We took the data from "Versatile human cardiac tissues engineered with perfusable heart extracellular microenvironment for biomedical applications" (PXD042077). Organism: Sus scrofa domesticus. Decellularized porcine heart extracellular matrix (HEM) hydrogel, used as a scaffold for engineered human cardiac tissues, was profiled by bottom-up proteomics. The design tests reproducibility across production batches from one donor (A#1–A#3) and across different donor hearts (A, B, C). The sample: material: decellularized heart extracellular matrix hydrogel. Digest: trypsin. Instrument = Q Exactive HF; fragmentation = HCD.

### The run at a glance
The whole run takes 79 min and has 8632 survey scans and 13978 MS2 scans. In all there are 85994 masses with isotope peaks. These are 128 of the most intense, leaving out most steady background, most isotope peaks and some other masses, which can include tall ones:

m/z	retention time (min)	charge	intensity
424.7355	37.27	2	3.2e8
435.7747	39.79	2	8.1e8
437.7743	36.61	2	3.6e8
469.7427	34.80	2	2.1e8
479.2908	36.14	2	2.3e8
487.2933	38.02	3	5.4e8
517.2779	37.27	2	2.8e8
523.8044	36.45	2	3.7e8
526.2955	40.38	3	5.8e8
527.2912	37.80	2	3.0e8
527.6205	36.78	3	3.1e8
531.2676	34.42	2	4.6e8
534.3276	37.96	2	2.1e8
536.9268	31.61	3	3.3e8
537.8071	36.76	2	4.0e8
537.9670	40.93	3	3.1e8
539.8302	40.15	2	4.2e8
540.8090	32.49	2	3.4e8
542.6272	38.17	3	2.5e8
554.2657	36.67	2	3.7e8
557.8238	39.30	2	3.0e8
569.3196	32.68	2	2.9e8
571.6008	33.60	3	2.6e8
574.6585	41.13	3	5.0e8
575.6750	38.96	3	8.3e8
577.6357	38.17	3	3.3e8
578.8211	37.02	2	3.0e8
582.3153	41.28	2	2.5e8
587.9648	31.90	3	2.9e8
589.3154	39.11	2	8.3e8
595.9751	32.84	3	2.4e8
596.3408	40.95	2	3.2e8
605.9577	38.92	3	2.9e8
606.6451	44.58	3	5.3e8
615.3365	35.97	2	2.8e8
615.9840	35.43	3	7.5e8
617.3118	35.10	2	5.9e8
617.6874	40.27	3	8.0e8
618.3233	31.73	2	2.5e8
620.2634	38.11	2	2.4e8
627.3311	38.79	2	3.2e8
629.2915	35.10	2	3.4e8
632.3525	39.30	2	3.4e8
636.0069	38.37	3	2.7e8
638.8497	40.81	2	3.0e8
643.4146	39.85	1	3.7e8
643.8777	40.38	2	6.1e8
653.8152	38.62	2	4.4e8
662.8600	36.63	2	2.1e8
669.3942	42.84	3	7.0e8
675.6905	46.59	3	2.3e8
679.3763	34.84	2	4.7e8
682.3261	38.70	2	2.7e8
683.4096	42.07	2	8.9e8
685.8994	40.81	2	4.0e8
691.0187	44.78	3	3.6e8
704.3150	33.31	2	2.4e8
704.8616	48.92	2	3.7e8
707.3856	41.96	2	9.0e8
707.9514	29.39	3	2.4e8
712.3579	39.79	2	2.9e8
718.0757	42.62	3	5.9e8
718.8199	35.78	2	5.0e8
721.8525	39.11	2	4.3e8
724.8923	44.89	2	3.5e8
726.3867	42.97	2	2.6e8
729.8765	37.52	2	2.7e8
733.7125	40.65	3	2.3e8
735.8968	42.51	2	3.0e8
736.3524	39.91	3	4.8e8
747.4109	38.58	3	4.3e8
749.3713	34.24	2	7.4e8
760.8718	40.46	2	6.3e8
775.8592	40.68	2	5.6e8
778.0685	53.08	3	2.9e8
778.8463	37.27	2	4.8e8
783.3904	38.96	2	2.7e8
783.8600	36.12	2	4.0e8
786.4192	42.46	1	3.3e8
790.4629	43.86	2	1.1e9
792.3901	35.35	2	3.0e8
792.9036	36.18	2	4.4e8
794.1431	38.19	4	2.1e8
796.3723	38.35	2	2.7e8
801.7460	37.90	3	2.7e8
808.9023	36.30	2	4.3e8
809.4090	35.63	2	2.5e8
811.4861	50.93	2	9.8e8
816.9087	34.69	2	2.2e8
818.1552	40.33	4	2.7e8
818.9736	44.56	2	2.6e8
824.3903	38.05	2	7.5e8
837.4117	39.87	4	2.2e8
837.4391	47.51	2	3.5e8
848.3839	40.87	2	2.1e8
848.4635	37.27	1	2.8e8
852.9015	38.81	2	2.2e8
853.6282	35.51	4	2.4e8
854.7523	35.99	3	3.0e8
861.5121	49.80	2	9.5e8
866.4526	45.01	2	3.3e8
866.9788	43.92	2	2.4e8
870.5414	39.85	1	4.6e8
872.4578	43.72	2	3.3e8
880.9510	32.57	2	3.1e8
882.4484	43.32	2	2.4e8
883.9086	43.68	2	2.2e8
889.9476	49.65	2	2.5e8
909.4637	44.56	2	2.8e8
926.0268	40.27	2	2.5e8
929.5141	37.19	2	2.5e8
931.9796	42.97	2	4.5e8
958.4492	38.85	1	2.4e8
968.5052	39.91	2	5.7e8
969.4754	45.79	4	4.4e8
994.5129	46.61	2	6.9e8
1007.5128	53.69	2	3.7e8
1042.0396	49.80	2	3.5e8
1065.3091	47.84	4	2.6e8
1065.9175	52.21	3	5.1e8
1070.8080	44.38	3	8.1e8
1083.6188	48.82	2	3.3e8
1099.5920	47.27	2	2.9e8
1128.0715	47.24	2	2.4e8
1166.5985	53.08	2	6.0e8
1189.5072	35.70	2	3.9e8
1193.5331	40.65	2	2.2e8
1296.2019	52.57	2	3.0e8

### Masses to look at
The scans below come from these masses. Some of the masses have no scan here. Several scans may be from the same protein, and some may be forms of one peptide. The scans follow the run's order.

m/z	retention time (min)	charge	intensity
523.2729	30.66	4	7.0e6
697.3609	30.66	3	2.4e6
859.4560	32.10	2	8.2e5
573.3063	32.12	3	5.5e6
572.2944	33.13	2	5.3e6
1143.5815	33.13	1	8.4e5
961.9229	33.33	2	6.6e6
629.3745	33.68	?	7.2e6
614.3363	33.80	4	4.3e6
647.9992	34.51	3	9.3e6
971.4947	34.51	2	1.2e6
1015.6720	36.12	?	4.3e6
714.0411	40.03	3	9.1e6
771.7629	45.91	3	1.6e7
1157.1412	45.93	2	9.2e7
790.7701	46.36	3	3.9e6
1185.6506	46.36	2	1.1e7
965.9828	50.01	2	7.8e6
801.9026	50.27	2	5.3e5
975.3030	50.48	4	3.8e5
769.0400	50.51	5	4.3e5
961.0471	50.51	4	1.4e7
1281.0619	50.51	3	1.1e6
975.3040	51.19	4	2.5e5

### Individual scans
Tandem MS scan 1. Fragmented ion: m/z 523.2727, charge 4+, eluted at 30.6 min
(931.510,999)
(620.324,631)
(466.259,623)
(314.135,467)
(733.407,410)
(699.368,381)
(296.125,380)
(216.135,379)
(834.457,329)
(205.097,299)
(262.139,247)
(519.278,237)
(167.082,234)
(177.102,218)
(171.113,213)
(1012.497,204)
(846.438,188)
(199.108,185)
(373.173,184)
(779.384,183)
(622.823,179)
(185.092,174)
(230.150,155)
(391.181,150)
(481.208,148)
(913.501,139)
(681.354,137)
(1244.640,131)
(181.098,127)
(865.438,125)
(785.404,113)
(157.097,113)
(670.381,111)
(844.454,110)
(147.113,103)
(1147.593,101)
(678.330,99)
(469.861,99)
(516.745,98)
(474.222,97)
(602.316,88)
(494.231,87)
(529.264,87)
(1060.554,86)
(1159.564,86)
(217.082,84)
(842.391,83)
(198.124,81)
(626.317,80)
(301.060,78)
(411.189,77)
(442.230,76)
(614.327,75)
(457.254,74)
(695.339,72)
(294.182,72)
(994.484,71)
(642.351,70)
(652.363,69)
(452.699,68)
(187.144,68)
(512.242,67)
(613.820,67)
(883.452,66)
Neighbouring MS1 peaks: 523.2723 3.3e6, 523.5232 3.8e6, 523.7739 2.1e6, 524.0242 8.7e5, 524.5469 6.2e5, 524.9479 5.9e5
Leading candidate: FGLSKPSEPSEPTITKEDK (99%)
Source protein: Titin (A0A8D0P1X1)
Assignments:
ion	m/z
y1	147.113
internal PS-CO	157.097
internal PS-H2O	167.082
internal GL	171.113
a2	177.102
internal PT-H2O	181.098
internal PS	185.092
internal SK-H2O	198.124
internal PT	199.108
b2	205.097
internal SK	216.135
internal SE	217.082
internal TK	230.150
y2	262.139
internal PSE-H2O	296.125
internal PSE	314.135
y3-H2O	373.173
y3	391.181
internal PSEP	411.189
internal KPSE	442.230
y8-H2O++	457.254
y8++	466.259
internal TKED	474.222
y4	519.278
y5-H2O	602.316
y11-H2O++	613.820
y11-H2O++ M+1	614.327
y5	620.324
y11++	622.823
internal PTITKE	670.381
y6	733.407
y14++	779.384
y7	834.457
b8	846.438
y8-H2O	913.501
y8	931.510
y9	1060.554
y10	1147.593
b11	1159.564
y11	1244.640

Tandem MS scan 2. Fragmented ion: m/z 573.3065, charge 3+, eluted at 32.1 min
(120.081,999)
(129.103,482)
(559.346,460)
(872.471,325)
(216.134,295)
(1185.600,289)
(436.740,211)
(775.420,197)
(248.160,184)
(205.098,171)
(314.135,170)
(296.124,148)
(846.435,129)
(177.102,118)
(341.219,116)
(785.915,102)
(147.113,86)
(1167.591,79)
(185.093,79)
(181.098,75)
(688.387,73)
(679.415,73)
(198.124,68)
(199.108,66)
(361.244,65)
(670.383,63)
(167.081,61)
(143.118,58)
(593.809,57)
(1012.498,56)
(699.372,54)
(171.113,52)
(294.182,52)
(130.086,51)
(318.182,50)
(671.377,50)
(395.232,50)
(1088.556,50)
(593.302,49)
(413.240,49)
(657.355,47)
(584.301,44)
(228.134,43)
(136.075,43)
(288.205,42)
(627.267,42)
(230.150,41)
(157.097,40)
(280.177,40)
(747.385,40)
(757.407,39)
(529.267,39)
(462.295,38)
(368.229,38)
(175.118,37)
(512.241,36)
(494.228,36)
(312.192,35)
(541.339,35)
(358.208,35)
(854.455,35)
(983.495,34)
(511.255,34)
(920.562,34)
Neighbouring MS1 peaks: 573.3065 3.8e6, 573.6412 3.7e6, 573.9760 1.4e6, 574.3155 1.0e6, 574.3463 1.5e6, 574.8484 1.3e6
Compared with scan 1, the neutral mass is about 372.16 Da lighter. Shared peaks include scan 1's b2, b8 and y1. Shifted by that mass, divided by the ion's charge: scan 1's y5 to 248.160 (y2 here), y6 to 361.244 (y3 here), y7 to 462.295 (y4 here), y8 to 559.346 (y5 here), y8++ to 280.177 (y5++ here).
Leading candidate: FGLSKPSEPSEPTITK (99%)
Source protein: Titin (A0A8D0P1X1)
Assignments:
ion	m/z
imm(F)	120.081
y1-H2O	129.103
y1-NH3	130.086
internal GL-CO	143.118
y1	147.113
internal PS-CO	157.097
internal PS-H2O	167.081
internal GL	171.113
a2	177.102
internal PT-H2O	181.098
internal PS	185.093
internal SK-H2O	198.124
internal PT	199.108
b2	205.098
internal SK	216.134
y2-H2O	230.150
y2	248.160
y5++	280.177
internal PTI-H2O	294.182
internal PSE-H2O	296.124
internal PTI	312.192
internal PSE	314.135
b3	318.182
y3	361.244
internal PTIT	413.240
y8++	436.740
y4	462.295
y5-H2O	541.339
y5	559.346
y11-H2O++	584.301
y11++	593.302
y11++ M+1	593.809
internal PSEPSE	627.267
y12++	657.355
y6-H2O	670.383
y6	688.387
y14++	757.407
y7	775.420
y15++	785.915
b8	846.435
y8-H2O	854.455
y8	872.471
y9-H2O	983.495
y10	1088.556
y11-H2O	1167.591
y11	1185.600

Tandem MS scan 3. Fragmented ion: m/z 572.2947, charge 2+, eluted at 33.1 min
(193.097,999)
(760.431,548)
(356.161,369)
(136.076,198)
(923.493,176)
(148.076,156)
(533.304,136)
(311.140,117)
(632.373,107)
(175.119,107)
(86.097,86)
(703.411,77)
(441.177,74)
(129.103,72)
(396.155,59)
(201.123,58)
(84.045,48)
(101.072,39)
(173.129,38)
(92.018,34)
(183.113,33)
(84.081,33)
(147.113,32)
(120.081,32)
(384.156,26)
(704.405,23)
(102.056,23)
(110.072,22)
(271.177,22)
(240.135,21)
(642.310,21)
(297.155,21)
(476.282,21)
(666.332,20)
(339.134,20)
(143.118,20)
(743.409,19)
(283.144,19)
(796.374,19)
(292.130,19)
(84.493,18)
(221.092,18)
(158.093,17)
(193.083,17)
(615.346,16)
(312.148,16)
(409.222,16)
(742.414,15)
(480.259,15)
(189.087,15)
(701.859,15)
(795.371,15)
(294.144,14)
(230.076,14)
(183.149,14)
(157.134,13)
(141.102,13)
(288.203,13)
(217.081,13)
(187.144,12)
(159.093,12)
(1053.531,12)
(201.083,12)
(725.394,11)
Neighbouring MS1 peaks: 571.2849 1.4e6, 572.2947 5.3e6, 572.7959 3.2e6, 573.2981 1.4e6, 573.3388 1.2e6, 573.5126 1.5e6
Leading candidate: [Carbamidomethyl]-YYGAVGSTLR (85%)
Source protein: Titin (A0A8D0P1X1)
Assignments:
ion	m/z
imm(L/I)	86.097
imm(Y)	136.076
y1-NH3	158.093
y1	175.119
internal ST	189.087
a1	193.097
b1	221.092
y2-NH3	271.177
y2	288.203
internal YGA	292.130
a2	356.161
b2	384.156
b3	441.177
y4	476.282
y5	533.304
y6-NH3	615.346
y6	632.373
y7	703.411
y8-H2O	742.414
y8-NH3	743.409
y8	760.431
y9	923.493

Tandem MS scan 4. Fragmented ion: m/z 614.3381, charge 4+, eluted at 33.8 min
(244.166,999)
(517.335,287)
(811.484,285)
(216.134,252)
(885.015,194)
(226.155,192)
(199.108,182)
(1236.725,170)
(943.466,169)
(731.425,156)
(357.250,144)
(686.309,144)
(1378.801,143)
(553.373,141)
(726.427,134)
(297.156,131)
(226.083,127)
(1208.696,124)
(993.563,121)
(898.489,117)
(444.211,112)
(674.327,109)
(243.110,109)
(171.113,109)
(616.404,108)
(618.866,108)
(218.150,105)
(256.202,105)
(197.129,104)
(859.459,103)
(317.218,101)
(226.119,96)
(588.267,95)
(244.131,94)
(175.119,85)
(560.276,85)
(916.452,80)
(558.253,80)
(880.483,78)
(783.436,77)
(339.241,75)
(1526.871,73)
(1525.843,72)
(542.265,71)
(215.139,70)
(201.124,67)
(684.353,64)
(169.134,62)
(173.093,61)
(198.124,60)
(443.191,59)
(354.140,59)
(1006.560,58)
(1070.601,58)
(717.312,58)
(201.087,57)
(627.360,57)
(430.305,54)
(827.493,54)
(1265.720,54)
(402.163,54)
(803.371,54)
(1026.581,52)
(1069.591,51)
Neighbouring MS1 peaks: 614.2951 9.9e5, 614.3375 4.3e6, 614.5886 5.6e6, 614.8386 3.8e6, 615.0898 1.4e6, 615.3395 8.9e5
Leading candidate: [Carbamidomethyl]-VSAENQFGISKPLKSEEPVIPK (70%)
Source protein: Titin (A0A8D0P1X1), if the peptide is right
Assignments:
ion	m/z
internal PV-CO	169.134
internal GI	171.113
internal AE-CO	173.093
internal PV	197.129
internal AE	201.087
internal IS	201.124
a2	216.134
b2-H2O	226.119
y2-H2O	226.155
internal NQ	243.110
b2	244.131
y2	244.166
b3-H2O	297.156
y3-H2O	339.241
y3	357.250
internal SAEN	402.163
internal AENQ	443.191
b4	444.211
y5	553.373
b5	558.253
y11++	618.866
internal PLKSEE	684.353
b6	686.309
y13++	726.427
y15++	811.484
y8-H2O	880.483
y16++	885.015
y8	898.489
y9	1026.581
y11	1236.725

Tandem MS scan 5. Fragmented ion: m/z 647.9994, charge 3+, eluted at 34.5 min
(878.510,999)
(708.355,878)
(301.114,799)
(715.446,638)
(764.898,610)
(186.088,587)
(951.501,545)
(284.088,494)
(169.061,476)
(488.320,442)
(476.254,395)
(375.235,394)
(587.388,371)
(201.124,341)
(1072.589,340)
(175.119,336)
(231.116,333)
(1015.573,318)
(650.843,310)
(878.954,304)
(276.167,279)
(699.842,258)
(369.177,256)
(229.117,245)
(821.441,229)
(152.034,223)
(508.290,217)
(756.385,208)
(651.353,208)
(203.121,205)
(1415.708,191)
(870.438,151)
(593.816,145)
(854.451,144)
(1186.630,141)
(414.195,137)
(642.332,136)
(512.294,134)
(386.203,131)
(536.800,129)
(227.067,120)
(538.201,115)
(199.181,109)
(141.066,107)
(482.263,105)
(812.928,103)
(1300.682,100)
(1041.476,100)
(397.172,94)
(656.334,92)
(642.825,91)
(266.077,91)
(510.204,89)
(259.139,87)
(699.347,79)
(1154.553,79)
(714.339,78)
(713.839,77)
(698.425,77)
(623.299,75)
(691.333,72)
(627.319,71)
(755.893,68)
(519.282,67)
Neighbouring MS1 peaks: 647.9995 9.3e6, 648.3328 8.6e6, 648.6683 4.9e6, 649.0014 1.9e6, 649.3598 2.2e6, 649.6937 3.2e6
Leading candidate: GQDLIDNNGHYQVIVTR (99%)
Source protein: Titin (A0A8D0P1X1)
Assignments:
ion	m/z
b2-NH3	169.061
y1	175.119
b2	186.088
internal VT	201.124
internal DL	229.117
y2-NH3	259.139
y2	276.167
b3-NH3	284.088
b3	301.114
y3	375.235
a4	386.203
b4-NH3	397.172
b4	414.195
y4	488.320
y8++	508.290
y9++	536.800
y5	587.388
y10++	593.816
y11++	650.843
y6-NH3	698.425
y12-H2O++	699.347
y12-NH3++	699.842
y12++	708.355
y6	715.446
y13-H2O++	755.893
y13-NH3++	756.385
y13++	764.898
y14-NH3++	812.928
y14++	821.441
y15-NH3++	870.438
y7	878.510
y15++	878.954
y8	1015.573
y9	1072.589
y10	1186.630
y11	1300.682
y12	1415.708

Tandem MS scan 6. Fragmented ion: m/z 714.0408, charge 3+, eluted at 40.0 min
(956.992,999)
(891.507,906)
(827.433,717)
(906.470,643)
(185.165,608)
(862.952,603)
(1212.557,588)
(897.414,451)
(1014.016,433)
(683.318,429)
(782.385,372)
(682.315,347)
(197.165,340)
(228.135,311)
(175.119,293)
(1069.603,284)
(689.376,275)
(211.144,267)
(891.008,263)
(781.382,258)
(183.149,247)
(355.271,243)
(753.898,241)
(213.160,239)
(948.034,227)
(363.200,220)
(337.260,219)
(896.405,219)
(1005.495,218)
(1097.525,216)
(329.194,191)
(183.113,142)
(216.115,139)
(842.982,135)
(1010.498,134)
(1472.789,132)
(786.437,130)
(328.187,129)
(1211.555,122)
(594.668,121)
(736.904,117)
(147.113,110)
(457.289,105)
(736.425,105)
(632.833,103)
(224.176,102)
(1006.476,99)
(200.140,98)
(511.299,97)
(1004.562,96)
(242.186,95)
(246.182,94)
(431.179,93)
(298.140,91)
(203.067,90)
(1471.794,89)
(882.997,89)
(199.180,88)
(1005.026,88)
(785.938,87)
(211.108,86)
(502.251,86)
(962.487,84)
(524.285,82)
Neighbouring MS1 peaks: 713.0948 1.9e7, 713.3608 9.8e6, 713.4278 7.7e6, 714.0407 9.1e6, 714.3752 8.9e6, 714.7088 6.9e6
Leading candidate: INTSAFELNEREIVSYVR (99%)
Source protein: Titin (A0A8D0P1X1)
Assignments:
ion	m/z
y1	175.119
a2	200.140
b2-NH3	211.108
b2	228.135
y8++	511.299
y4	524.285
y10++	632.833
y11++	689.376
y6	736.425
y12++	753.898
y13++	827.433
y14++	862.952
y15++	906.470
y16++	956.992
y8-NH3	1004.562
y17-NH3++	1005.495
y17++	1014.016

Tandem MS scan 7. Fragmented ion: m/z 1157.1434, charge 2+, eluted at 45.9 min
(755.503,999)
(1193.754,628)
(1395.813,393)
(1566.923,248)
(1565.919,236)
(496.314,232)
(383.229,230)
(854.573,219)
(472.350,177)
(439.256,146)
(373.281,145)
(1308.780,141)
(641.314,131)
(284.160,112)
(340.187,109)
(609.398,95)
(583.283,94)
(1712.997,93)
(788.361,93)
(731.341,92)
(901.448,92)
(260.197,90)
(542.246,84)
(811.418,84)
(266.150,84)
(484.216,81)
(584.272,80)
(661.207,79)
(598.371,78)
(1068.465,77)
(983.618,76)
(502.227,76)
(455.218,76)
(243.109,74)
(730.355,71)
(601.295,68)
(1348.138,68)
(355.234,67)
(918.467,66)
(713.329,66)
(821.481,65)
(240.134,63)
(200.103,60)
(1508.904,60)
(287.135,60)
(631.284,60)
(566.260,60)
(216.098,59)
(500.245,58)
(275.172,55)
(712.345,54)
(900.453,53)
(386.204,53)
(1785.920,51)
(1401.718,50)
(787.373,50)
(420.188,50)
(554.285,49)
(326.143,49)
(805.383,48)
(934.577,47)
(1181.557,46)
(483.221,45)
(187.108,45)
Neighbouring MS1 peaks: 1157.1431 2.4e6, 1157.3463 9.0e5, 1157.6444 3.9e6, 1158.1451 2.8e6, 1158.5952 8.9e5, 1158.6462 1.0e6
Leading candidate: VSAQNTFGISDPLEVPSVVIIK (99%)
Source protein: Titin (A0A8D0P1X1)
Assignments:
ion	m/z
b2	187.108
internal AQ	200.103
internal NT	216.098
b3-H2O	240.134
internal QN	243.109
y2	260.197
internal VPS-H2O	266.150
internal VPS	284.160
internal SAQ	287.135
internal PLE	340.187
y3	373.281
internal VPSV	383.229
b4	386.204
internal NTFG	420.188
internal PLEV	439.256
y4	472.350
b5-NH3	483.221
internal PSVVI	496.314
b5	500.245
b6-H2O	583.283
b6-NH3	584.272
b6	601.295
internal PSVVII	609.398
b7-H2O	730.355
b7-NH3	731.341
y7	755.503
b8-H2O	787.373
b8-NH3	788.361
b8	805.383
y8	854.573
b9-H2O	900.453
b9-NH3	901.448
b9	918.467
y9	983.618
y11	1193.754
y12	1308.780
y13	1395.813
y14	1508.904
y15	1565.919
y15 M+1	1566.923
y16	1712.997

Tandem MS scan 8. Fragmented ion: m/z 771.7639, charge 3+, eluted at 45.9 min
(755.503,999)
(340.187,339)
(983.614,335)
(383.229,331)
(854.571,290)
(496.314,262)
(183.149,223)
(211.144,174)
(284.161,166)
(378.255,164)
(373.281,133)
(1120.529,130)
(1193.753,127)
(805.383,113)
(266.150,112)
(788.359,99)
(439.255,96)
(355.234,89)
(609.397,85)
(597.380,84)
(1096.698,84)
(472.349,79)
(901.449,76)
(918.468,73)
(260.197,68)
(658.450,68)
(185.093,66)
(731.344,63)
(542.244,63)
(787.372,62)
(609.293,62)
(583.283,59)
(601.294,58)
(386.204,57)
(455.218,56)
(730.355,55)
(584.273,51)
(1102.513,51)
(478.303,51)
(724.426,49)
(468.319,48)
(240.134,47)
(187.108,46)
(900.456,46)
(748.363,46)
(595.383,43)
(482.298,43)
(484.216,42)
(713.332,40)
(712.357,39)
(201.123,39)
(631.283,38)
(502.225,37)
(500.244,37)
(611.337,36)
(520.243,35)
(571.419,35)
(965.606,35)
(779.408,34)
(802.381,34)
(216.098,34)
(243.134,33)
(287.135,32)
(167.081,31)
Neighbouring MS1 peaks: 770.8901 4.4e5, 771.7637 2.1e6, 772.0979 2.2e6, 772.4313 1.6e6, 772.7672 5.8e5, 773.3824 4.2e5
The same neutral mass as scan 7, at another charge and at about the same time. The peaks in common include that scan's b9, y2, y3, y4, y7, y8, y9 and y11.
Leading candidate: VSAQNTFGISDPLEVPSVVIIK (99%)
Source protein: Titin (A0A8D0P1X1)
Assignments:
ion	m/z
internal PS-H2O	167.081
internal PL-CO	183.149
internal PS	185.093
b2	187.108
internal IS	201.123
internal PL	211.144
internal NT	216.098
b3-H2O	240.134
internal LE	243.134
y2	260.197
internal VPS-H2O	266.150
internal VPS	284.161
internal SAQ	287.135
internal PLE	340.187
y3	373.281
y7++	378.255
internal VPSV	383.229
b4	386.204
internal PLEV	439.255
y4	472.349
internal PSVVI	496.314
b5	500.244
y5	571.419
b6-H2O	583.283
b6-NH3	584.273
y11++	597.380
b6	601.294
internal PSVVII	609.397
y6	658.450
b7-H2O	730.355
b7	748.363
y7	755.503
b8-H2O	787.372
b8-NH3	788.359
b8	805.383
y8	854.571
b9-H2O	900.456
b9-NH3	901.449
b9	918.468
y9-H2O	965.606
y9	983.614
y10	1096.698
b11-H2O	1102.513
b11	1120.529
y11	1193.753

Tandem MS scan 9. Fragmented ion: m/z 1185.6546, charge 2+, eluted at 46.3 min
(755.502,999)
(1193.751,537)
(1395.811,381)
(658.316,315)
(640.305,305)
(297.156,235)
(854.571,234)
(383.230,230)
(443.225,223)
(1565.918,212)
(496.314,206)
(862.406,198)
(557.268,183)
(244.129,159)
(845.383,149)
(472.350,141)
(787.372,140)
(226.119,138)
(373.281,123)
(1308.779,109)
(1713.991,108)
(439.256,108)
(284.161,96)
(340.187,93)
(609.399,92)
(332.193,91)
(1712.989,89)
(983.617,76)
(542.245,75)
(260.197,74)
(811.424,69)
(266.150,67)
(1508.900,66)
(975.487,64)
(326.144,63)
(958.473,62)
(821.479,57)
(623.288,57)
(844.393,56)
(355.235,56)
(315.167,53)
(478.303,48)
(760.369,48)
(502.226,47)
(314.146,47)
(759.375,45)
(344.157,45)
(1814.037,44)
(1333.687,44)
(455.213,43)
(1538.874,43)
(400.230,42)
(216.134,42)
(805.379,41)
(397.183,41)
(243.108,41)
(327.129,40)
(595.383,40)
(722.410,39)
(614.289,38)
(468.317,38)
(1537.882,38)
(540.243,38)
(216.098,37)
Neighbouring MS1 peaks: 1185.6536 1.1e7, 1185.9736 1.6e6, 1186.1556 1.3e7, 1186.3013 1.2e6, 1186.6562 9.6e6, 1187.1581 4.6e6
Relative to scan 7, the neutral mass is about 57.02 Da heavier. Recurring here: scan 7's y8, y9, y11, y12, y13, y14, y15 and y16. Moved by the same mass: that scan's b2 to 244.129, b4 to 443.225, b5 to 557.268, b6 to 658.316, b8 to 862.406.
Leading candidate: [Carbamidomethyl]-VSAQNTFGISDPLEVPSVVIIK (70%)
Source protein: Titin (A0A8D0P1X1), if the peptide is right
Assignments:
ion	m/z
internal NT	216.098
a2	216.134
b2-H2O	226.119
internal QN	243.108
b2	244.129
y2	260.197
internal VPS-H2O	266.150
internal VPS	284.161
b3-H2O	297.156
internal AQN	314.146
b3	315.167
internal QNT-H2O	326.144
internal PLE	340.187
internal QNT	344.157
y3	373.281
internal VPSV	383.230
internal PLEV	439.256
b4	443.225
internal DPLE	455.213
y4	472.350
internal PSVVI	496.314
b5-NH3	540.243
b5	557.268
internal PSVVII	609.399
b6-H2O	640.305
b6	658.316
y7	755.502
b7-H2O	787.372
b7	805.379
b8-H2O	844.393
b8-NH3	845.383
y8	854.571
b8	862.406
b9	975.487
y9	983.617
y11	1193.751
y12	1308.779
y13	1395.811
y14	1508.900
y15	1565.918
y16	1712.989
y16 M+1	1713.991
y17	1814.037

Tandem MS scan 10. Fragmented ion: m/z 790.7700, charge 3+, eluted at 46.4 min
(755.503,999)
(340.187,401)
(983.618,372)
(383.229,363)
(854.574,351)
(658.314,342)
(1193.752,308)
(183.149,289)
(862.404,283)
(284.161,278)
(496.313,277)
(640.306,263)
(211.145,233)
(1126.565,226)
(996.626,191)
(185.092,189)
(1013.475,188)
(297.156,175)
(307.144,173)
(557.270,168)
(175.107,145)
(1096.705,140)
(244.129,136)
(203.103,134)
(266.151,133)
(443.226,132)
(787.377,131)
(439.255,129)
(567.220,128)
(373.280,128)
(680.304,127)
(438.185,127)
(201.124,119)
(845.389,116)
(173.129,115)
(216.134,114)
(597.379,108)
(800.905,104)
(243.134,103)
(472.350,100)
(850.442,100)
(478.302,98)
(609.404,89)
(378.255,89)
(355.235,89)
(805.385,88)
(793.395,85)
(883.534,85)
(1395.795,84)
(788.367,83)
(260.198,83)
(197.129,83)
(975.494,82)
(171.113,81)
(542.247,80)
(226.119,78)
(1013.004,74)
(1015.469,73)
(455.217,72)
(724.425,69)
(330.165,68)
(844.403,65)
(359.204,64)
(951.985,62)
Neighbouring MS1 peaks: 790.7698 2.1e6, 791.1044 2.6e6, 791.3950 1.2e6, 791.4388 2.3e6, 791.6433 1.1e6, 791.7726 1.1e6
Compared with scan 7, the neutral mass is about 57.02 Da heavier. Shared peaks include scan 7's y2, y3, y4, y7, y8, y9, y11 and y13. Moved by the same mass: that scan's b2 to 244.129, b4 to 443.226, b5 to 557.270, b6 to 658.314, b8 to 862.404.
Leading candidate: [Carbamidomethyl]-VSAQNTFGISDPLEVPSVVIIK (70%)
Source protein: Titin (A0A8D0P1X1), if the peptide is right
Assignments:
ion	m/z
internal GI	171.113
internal IS-CO	173.129
internal PL-CO	183.149
internal PS	185.092
internal VP	197.129
internal IS	201.124
internal PL	211.145
a2	216.134
b2-H2O	226.119
internal LE	243.134
b2	244.129
y2	260.198
internal VPS-H2O	266.151
internal VPS	284.161
b3-H2O	297.156
internal PLE	340.187
y3	373.280
y7++	378.255
internal VPSV	383.229
internal PLEV	439.255
b4	443.226
internal DPLE	455.217
y4	472.350
internal PSVVI	496.313
b5	557.270
y11++	597.379
b6-H2O	640.306
b6	658.314
y7	755.503
b7-H2O	787.377
b7-NH3	788.367
b7	805.385
b8-H2O	844.403
b8-NH3	845.389
y8	854.574
b8	862.404
b9	975.494
y9	983.618
y10	1096.705
y11	1193.752
y13	1395.795

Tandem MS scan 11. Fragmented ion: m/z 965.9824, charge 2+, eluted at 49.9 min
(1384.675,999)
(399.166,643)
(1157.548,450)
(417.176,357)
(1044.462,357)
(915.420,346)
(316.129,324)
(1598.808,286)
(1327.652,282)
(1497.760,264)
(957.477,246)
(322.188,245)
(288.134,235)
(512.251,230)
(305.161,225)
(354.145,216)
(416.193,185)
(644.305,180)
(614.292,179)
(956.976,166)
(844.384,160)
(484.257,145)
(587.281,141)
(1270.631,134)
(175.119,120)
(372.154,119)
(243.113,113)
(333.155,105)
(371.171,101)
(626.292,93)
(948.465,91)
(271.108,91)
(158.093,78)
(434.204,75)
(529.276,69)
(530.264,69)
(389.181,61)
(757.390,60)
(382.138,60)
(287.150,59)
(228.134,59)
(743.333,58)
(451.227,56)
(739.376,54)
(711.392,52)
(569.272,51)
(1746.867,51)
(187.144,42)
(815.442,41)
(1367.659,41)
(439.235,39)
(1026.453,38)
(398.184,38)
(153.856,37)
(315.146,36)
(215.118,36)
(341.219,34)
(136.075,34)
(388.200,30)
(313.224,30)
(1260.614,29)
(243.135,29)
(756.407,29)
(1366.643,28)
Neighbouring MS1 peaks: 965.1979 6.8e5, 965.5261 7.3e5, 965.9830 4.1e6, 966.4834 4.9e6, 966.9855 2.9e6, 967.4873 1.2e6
Leading candidate: no peptide assigned

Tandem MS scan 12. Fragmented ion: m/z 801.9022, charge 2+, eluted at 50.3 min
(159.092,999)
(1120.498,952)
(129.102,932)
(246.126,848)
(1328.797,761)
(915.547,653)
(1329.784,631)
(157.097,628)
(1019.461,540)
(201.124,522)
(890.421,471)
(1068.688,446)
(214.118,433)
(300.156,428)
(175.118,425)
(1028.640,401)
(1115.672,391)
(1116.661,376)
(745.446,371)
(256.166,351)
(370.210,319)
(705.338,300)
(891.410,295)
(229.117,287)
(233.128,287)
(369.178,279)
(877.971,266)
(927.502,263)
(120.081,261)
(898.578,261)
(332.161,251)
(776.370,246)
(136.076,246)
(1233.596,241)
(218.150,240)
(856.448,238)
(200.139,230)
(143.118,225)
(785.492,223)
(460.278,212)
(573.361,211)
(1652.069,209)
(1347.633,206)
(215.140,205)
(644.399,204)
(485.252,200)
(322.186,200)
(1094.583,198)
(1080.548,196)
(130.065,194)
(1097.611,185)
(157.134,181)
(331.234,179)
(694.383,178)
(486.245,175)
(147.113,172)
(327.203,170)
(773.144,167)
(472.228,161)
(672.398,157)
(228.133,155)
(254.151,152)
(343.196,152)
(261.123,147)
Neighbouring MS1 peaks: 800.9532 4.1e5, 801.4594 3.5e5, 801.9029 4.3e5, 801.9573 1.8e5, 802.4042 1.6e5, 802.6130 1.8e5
Leading candidate: [Carbamyl]-IVNLTENAGYYFR (85%)
Source protein: Titin (A0A8D0P1X1)
Assignments:
ion	m/z
imm(F)	120.081
a1	129.102
imm(Y)	136.076
b1	157.097
y1	175.118
b2	256.166
y2	322.186
internal VNL	327.203
b3	370.210
y3	485.252
y5	705.338
y6	776.370
y7	890.421
y8	1019.461
y9	1120.498
y10	1233.596
y11	1347.633

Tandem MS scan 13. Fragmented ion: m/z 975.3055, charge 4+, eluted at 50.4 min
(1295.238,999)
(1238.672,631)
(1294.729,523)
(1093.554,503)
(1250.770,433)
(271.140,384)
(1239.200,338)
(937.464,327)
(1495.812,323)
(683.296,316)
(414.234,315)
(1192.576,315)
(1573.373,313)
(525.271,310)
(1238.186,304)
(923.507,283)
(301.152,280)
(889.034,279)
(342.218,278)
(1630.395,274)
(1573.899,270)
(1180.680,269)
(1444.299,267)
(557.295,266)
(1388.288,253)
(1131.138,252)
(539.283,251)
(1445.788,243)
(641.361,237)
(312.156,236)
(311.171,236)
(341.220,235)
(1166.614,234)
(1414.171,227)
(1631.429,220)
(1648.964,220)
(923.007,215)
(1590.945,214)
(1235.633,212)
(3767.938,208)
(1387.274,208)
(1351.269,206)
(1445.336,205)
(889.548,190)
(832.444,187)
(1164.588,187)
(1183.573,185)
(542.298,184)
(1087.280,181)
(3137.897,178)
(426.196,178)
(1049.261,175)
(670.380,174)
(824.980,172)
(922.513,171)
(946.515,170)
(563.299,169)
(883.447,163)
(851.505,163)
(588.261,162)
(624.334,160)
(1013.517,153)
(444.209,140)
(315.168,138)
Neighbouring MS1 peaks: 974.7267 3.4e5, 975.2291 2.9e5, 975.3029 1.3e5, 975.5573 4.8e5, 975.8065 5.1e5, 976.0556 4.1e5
Leading candidate: VQLSNVLGTVDAILDVEIQDK[Carbamidomethyl]PDKPTGPIVIEALLK (20%); alternatively VQLSNVLGTVDAILDVE[Carbamidomethyl]IQDKPDKPTGPIVIEALLK (10%); alternatively VQLSNVLGTVDAILDVEIQD[Carbamidomethyl]KPDKPTGPIVIEALLK (5%)
Source protein: Titin (A0A8D0P1X1), if the peptide is right
Assignments (best match):
ion	m/z
internal SNV	301.152
internal LSN	315.168
b3	341.220
internal LSNV	414.234
b5-NH3	525.271
internal PDKPT	539.283
b5	542.298
b6-NH3	624.334
b6	641.361
y20++	1131.138
y21++	1180.680
y22++	1238.186
y12	1250.770
y23++	1294.729
y23++ M+1	1295.238
y24++	1351.269
y26++	1444.299
y15	1590.945

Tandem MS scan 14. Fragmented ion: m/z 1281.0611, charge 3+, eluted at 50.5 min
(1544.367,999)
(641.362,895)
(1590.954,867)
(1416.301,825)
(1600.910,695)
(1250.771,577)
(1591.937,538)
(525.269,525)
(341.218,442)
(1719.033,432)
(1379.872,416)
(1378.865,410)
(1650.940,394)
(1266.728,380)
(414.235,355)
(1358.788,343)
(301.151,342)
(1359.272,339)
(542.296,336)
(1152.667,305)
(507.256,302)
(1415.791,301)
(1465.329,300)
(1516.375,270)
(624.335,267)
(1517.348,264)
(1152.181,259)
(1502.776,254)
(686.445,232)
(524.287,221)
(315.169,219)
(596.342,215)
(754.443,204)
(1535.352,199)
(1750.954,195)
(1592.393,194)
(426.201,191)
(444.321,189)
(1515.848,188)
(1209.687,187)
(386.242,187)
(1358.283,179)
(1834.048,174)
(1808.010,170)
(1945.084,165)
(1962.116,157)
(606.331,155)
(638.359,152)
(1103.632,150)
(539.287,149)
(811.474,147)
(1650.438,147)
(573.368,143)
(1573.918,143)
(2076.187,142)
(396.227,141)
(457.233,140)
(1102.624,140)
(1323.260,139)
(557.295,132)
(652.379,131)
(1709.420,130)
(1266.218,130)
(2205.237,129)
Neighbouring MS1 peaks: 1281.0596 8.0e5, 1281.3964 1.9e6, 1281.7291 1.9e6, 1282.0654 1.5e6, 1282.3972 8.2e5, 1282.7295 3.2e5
Leading candidate: VQLSNVLGTVDAILDVEIQDKPDKPTGPIVIEALLK (99%)
Source protein: Titin (A0A8D0P1X1)
Assignments:
ion	m/z
internal SNV	301.151
internal LSN	315.169
b3	341.218
internal LSNV	414.235
y4	444.321
b5-H2O	524.287
b5-NH3	525.269
b5	542.296
y5	573.368
b6-NH3	624.335
b6	641.362
y6	686.445
b7	754.443
b8	811.474
y20++	1102.624
y21++	1152.181
y22++	1209.687
y12	1250.771
y23++	1266.218
y23++ M+1	1266.728
y25++	1358.283
y25++ M+1	1358.788
y13	1378.865
y13 M+1	1379.872
y26++	1415.791
y26++ M+1	1416.301
y27++	1465.329
y28++	1515.848
y29-H2O++	1535.352
y29++	1544.367
y15-NH3	1573.918
y15	1590.954
y30-NH3++	1592.393
y30++	1600.910
y31++	1650.438
y31++ M+1	1650.940
y16	1719.033
y33++	1750.954
y17	1834.048
y18-NH3	1945.084
y18	1962.116

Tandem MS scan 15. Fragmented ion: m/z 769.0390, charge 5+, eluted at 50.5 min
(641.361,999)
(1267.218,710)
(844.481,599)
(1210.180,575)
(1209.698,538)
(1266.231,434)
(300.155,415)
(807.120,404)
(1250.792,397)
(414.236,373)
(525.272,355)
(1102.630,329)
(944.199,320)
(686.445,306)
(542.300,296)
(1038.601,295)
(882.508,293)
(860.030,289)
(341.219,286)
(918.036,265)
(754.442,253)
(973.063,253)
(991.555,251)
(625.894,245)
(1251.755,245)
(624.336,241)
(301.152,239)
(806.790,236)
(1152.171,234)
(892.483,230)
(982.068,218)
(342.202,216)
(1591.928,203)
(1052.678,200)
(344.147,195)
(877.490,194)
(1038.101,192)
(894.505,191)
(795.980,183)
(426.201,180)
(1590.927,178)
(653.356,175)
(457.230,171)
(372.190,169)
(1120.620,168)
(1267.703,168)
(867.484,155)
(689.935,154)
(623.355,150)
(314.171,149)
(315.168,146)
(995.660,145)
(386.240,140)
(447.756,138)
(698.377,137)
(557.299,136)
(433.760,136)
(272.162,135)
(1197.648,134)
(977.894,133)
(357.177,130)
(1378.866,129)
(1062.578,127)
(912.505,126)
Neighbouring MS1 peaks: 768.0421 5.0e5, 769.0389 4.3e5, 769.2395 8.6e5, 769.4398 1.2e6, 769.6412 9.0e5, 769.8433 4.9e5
Same neutral mass as scan 14, at another charge and at about the same time. The peaks in common include scan 14's y6, y12, y13, y15, y20++, y21++, y22++ and y23++.
Leading candidate: VQLSNVLGTVDAILDVEIQDKPDKPTGPIVIEALLK (99%)
Source protein: Titin (A0A8D0P1X1)
Assignments:
ion	m/z
internal LGT	272.162
internal DAI	300.155
internal SNV	301.152
internal IEA	314.171
internal LSN	315.168
b3	341.219
internal ILD	342.202
internal DVE	344.147
internal IQD	357.177
internal QDK	372.190
internal LSNV	414.236
internal LDVE	457.230
b5-NH3	525.272
b5	542.300
b6-H2O	623.355
b6-NH3	624.336
y12++	625.894
b6	641.361
y6	686.445
y13++	689.935
b7	754.442
y15++	795.980
y22+++	806.790
y22+++ M+1	807.120
y23+++	844.481
y16++	860.030
b9-H2O	894.505
b9	912.505
y26+++	944.199
y18-NH3++	973.063
y9	995.660
y19++	1038.101
y19++ M+1	1038.601
y10	1052.678
y20++	1102.630
y21++	1152.171
b12	1197.648
y22++	1209.698
y12	1250.792
y23++	1266.231
y13	1378.866
y15	1590.927
y30-H2O++	1591.928

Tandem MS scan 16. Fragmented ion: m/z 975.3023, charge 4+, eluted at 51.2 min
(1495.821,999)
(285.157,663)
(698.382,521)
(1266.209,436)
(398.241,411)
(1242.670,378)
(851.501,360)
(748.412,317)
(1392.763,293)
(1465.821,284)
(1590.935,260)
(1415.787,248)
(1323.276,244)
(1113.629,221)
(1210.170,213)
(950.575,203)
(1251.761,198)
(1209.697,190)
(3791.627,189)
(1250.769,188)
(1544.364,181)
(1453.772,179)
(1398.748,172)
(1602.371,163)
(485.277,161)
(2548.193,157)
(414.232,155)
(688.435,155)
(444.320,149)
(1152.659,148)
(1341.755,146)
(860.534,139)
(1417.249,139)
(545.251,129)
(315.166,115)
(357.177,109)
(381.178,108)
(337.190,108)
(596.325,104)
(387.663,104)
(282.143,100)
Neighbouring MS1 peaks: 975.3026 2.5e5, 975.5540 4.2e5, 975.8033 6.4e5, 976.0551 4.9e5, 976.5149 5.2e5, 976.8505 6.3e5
Leading candidate: [Carbamidomethyl]-VQLSNVLGTVDAILDVEIQDKPDKPTGPIVIEALLK (40%)
Source protein: Titin (A0A8D0P1X1), if the peptide is right
Assignments:
ion	m/z
b2	285.157
internal LSN	315.166
internal IQD	357.177
b3	398.241
internal LSNV	414.232
y4	444.320
b4	485.277
b6	698.382
y16-NH3++	851.501
y22++	1209.697
y12	1250.769
y23++	1266.209
y26++	1415.787
y29++	1544.364
y15	1590.935

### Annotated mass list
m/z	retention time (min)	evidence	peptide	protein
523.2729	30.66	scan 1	FGLSKPSEPSEPTITKEDK	Titin (A0A8D0P1X1)
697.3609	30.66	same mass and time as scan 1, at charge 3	FGLSKPSEPSEPTITKEDK	Titin (A0A8D0P1X1)
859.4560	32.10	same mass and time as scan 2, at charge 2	FGLSKPSEPSEPTITK	Titin (A0A8D0P1X1)
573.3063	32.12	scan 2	FGLSKPSEPSEPTITK	Titin (A0A8D0P1X1)
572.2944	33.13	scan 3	[Carbamidomethyl]-YYGAVGSTLR	Titin (A0A8D0P1X1)
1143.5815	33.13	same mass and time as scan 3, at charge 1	[Carbamidomethyl]-YYGAVGSTLR	Titin (A0A8D0P1X1)
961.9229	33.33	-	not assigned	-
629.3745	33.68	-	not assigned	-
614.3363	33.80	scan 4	[Carbamidomethyl]-VSAENQFGISKPLKSEEPVIPK (uncertain)	Titin (A0A8D0P1X1), if the peptide is right
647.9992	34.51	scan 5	GQDLIDNNGHYQVIVTR	Titin (A0A8D0P1X1)
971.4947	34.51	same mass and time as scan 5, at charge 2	GQDLIDNNGHYQVIVTR	Titin (A0A8D0P1X1)
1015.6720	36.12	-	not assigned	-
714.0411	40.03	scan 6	INTSAFELNEREIVSYVR	Titin (A0A8D0P1X1)
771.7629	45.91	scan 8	VSAQNTFGISDPLEVPSVVIIK	Titin (A0A8D0P1X1)
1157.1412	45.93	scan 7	VSAQNTFGISDPLEVPSVVIIK	Titin (A0A8D0P1X1)
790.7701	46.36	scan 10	[Carbamidomethyl]-VSAQNTFGISDPLEVPSVVIIK (uncertain)	Titin (A0A8D0P1X1), if the peptide is right
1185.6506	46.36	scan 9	[Carbamidomethyl]-VSAQNTFGISDPLEVPSVVIIK (uncertain)	Titin (A0A8D0P1X1), if the peptide is right
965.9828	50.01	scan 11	not assigned	-
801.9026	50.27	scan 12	[Carbamyl]-IVNLTENAGYYFR	Titin (A0A8D0P1X1)
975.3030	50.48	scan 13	VQLSNVLGTVDAILDVEIQDK[Carbamidomethyl]PDKPTGPIVIEALLK (only a guess)	Titin (A0A8D0P1X1), if the peptide is right
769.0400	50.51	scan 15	VQLSNVLGTVDAILDVEIQDKPDKPTGPIVIEALLK	Titin (A0A8D0P1X1)
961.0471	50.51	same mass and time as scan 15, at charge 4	VQLSNVLGTVDAILDVEIQDKPDKPTGPIVIEALLK	Titin (A0A8D0P1X1)
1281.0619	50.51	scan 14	VQLSNVLGTVDAILDVEIQDKPDKPTGPIVIEALLK	Titin (A0A8D0P1X1)
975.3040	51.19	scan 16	[Carbamidomethyl]-VQLSNVLGTVDAILDVEIQDKPDKPTGPIVIEALLK (only a guess)	Titin (A0A8D0P1X1), if the peptide is right

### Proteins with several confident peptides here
- Scans 1, 2, 3, 5, 6, 7, 8, 12, 14 and 15: 8 peptides of Titin (A0A8D0P1X1). These scans cover residues 24246-24255, 24310-24345, 24393-24427, 24672-24688, 24808-24826 and 24944-24961 of its 27034 residues. Scans 4, 9, 10, 13 and 16 may belong here too.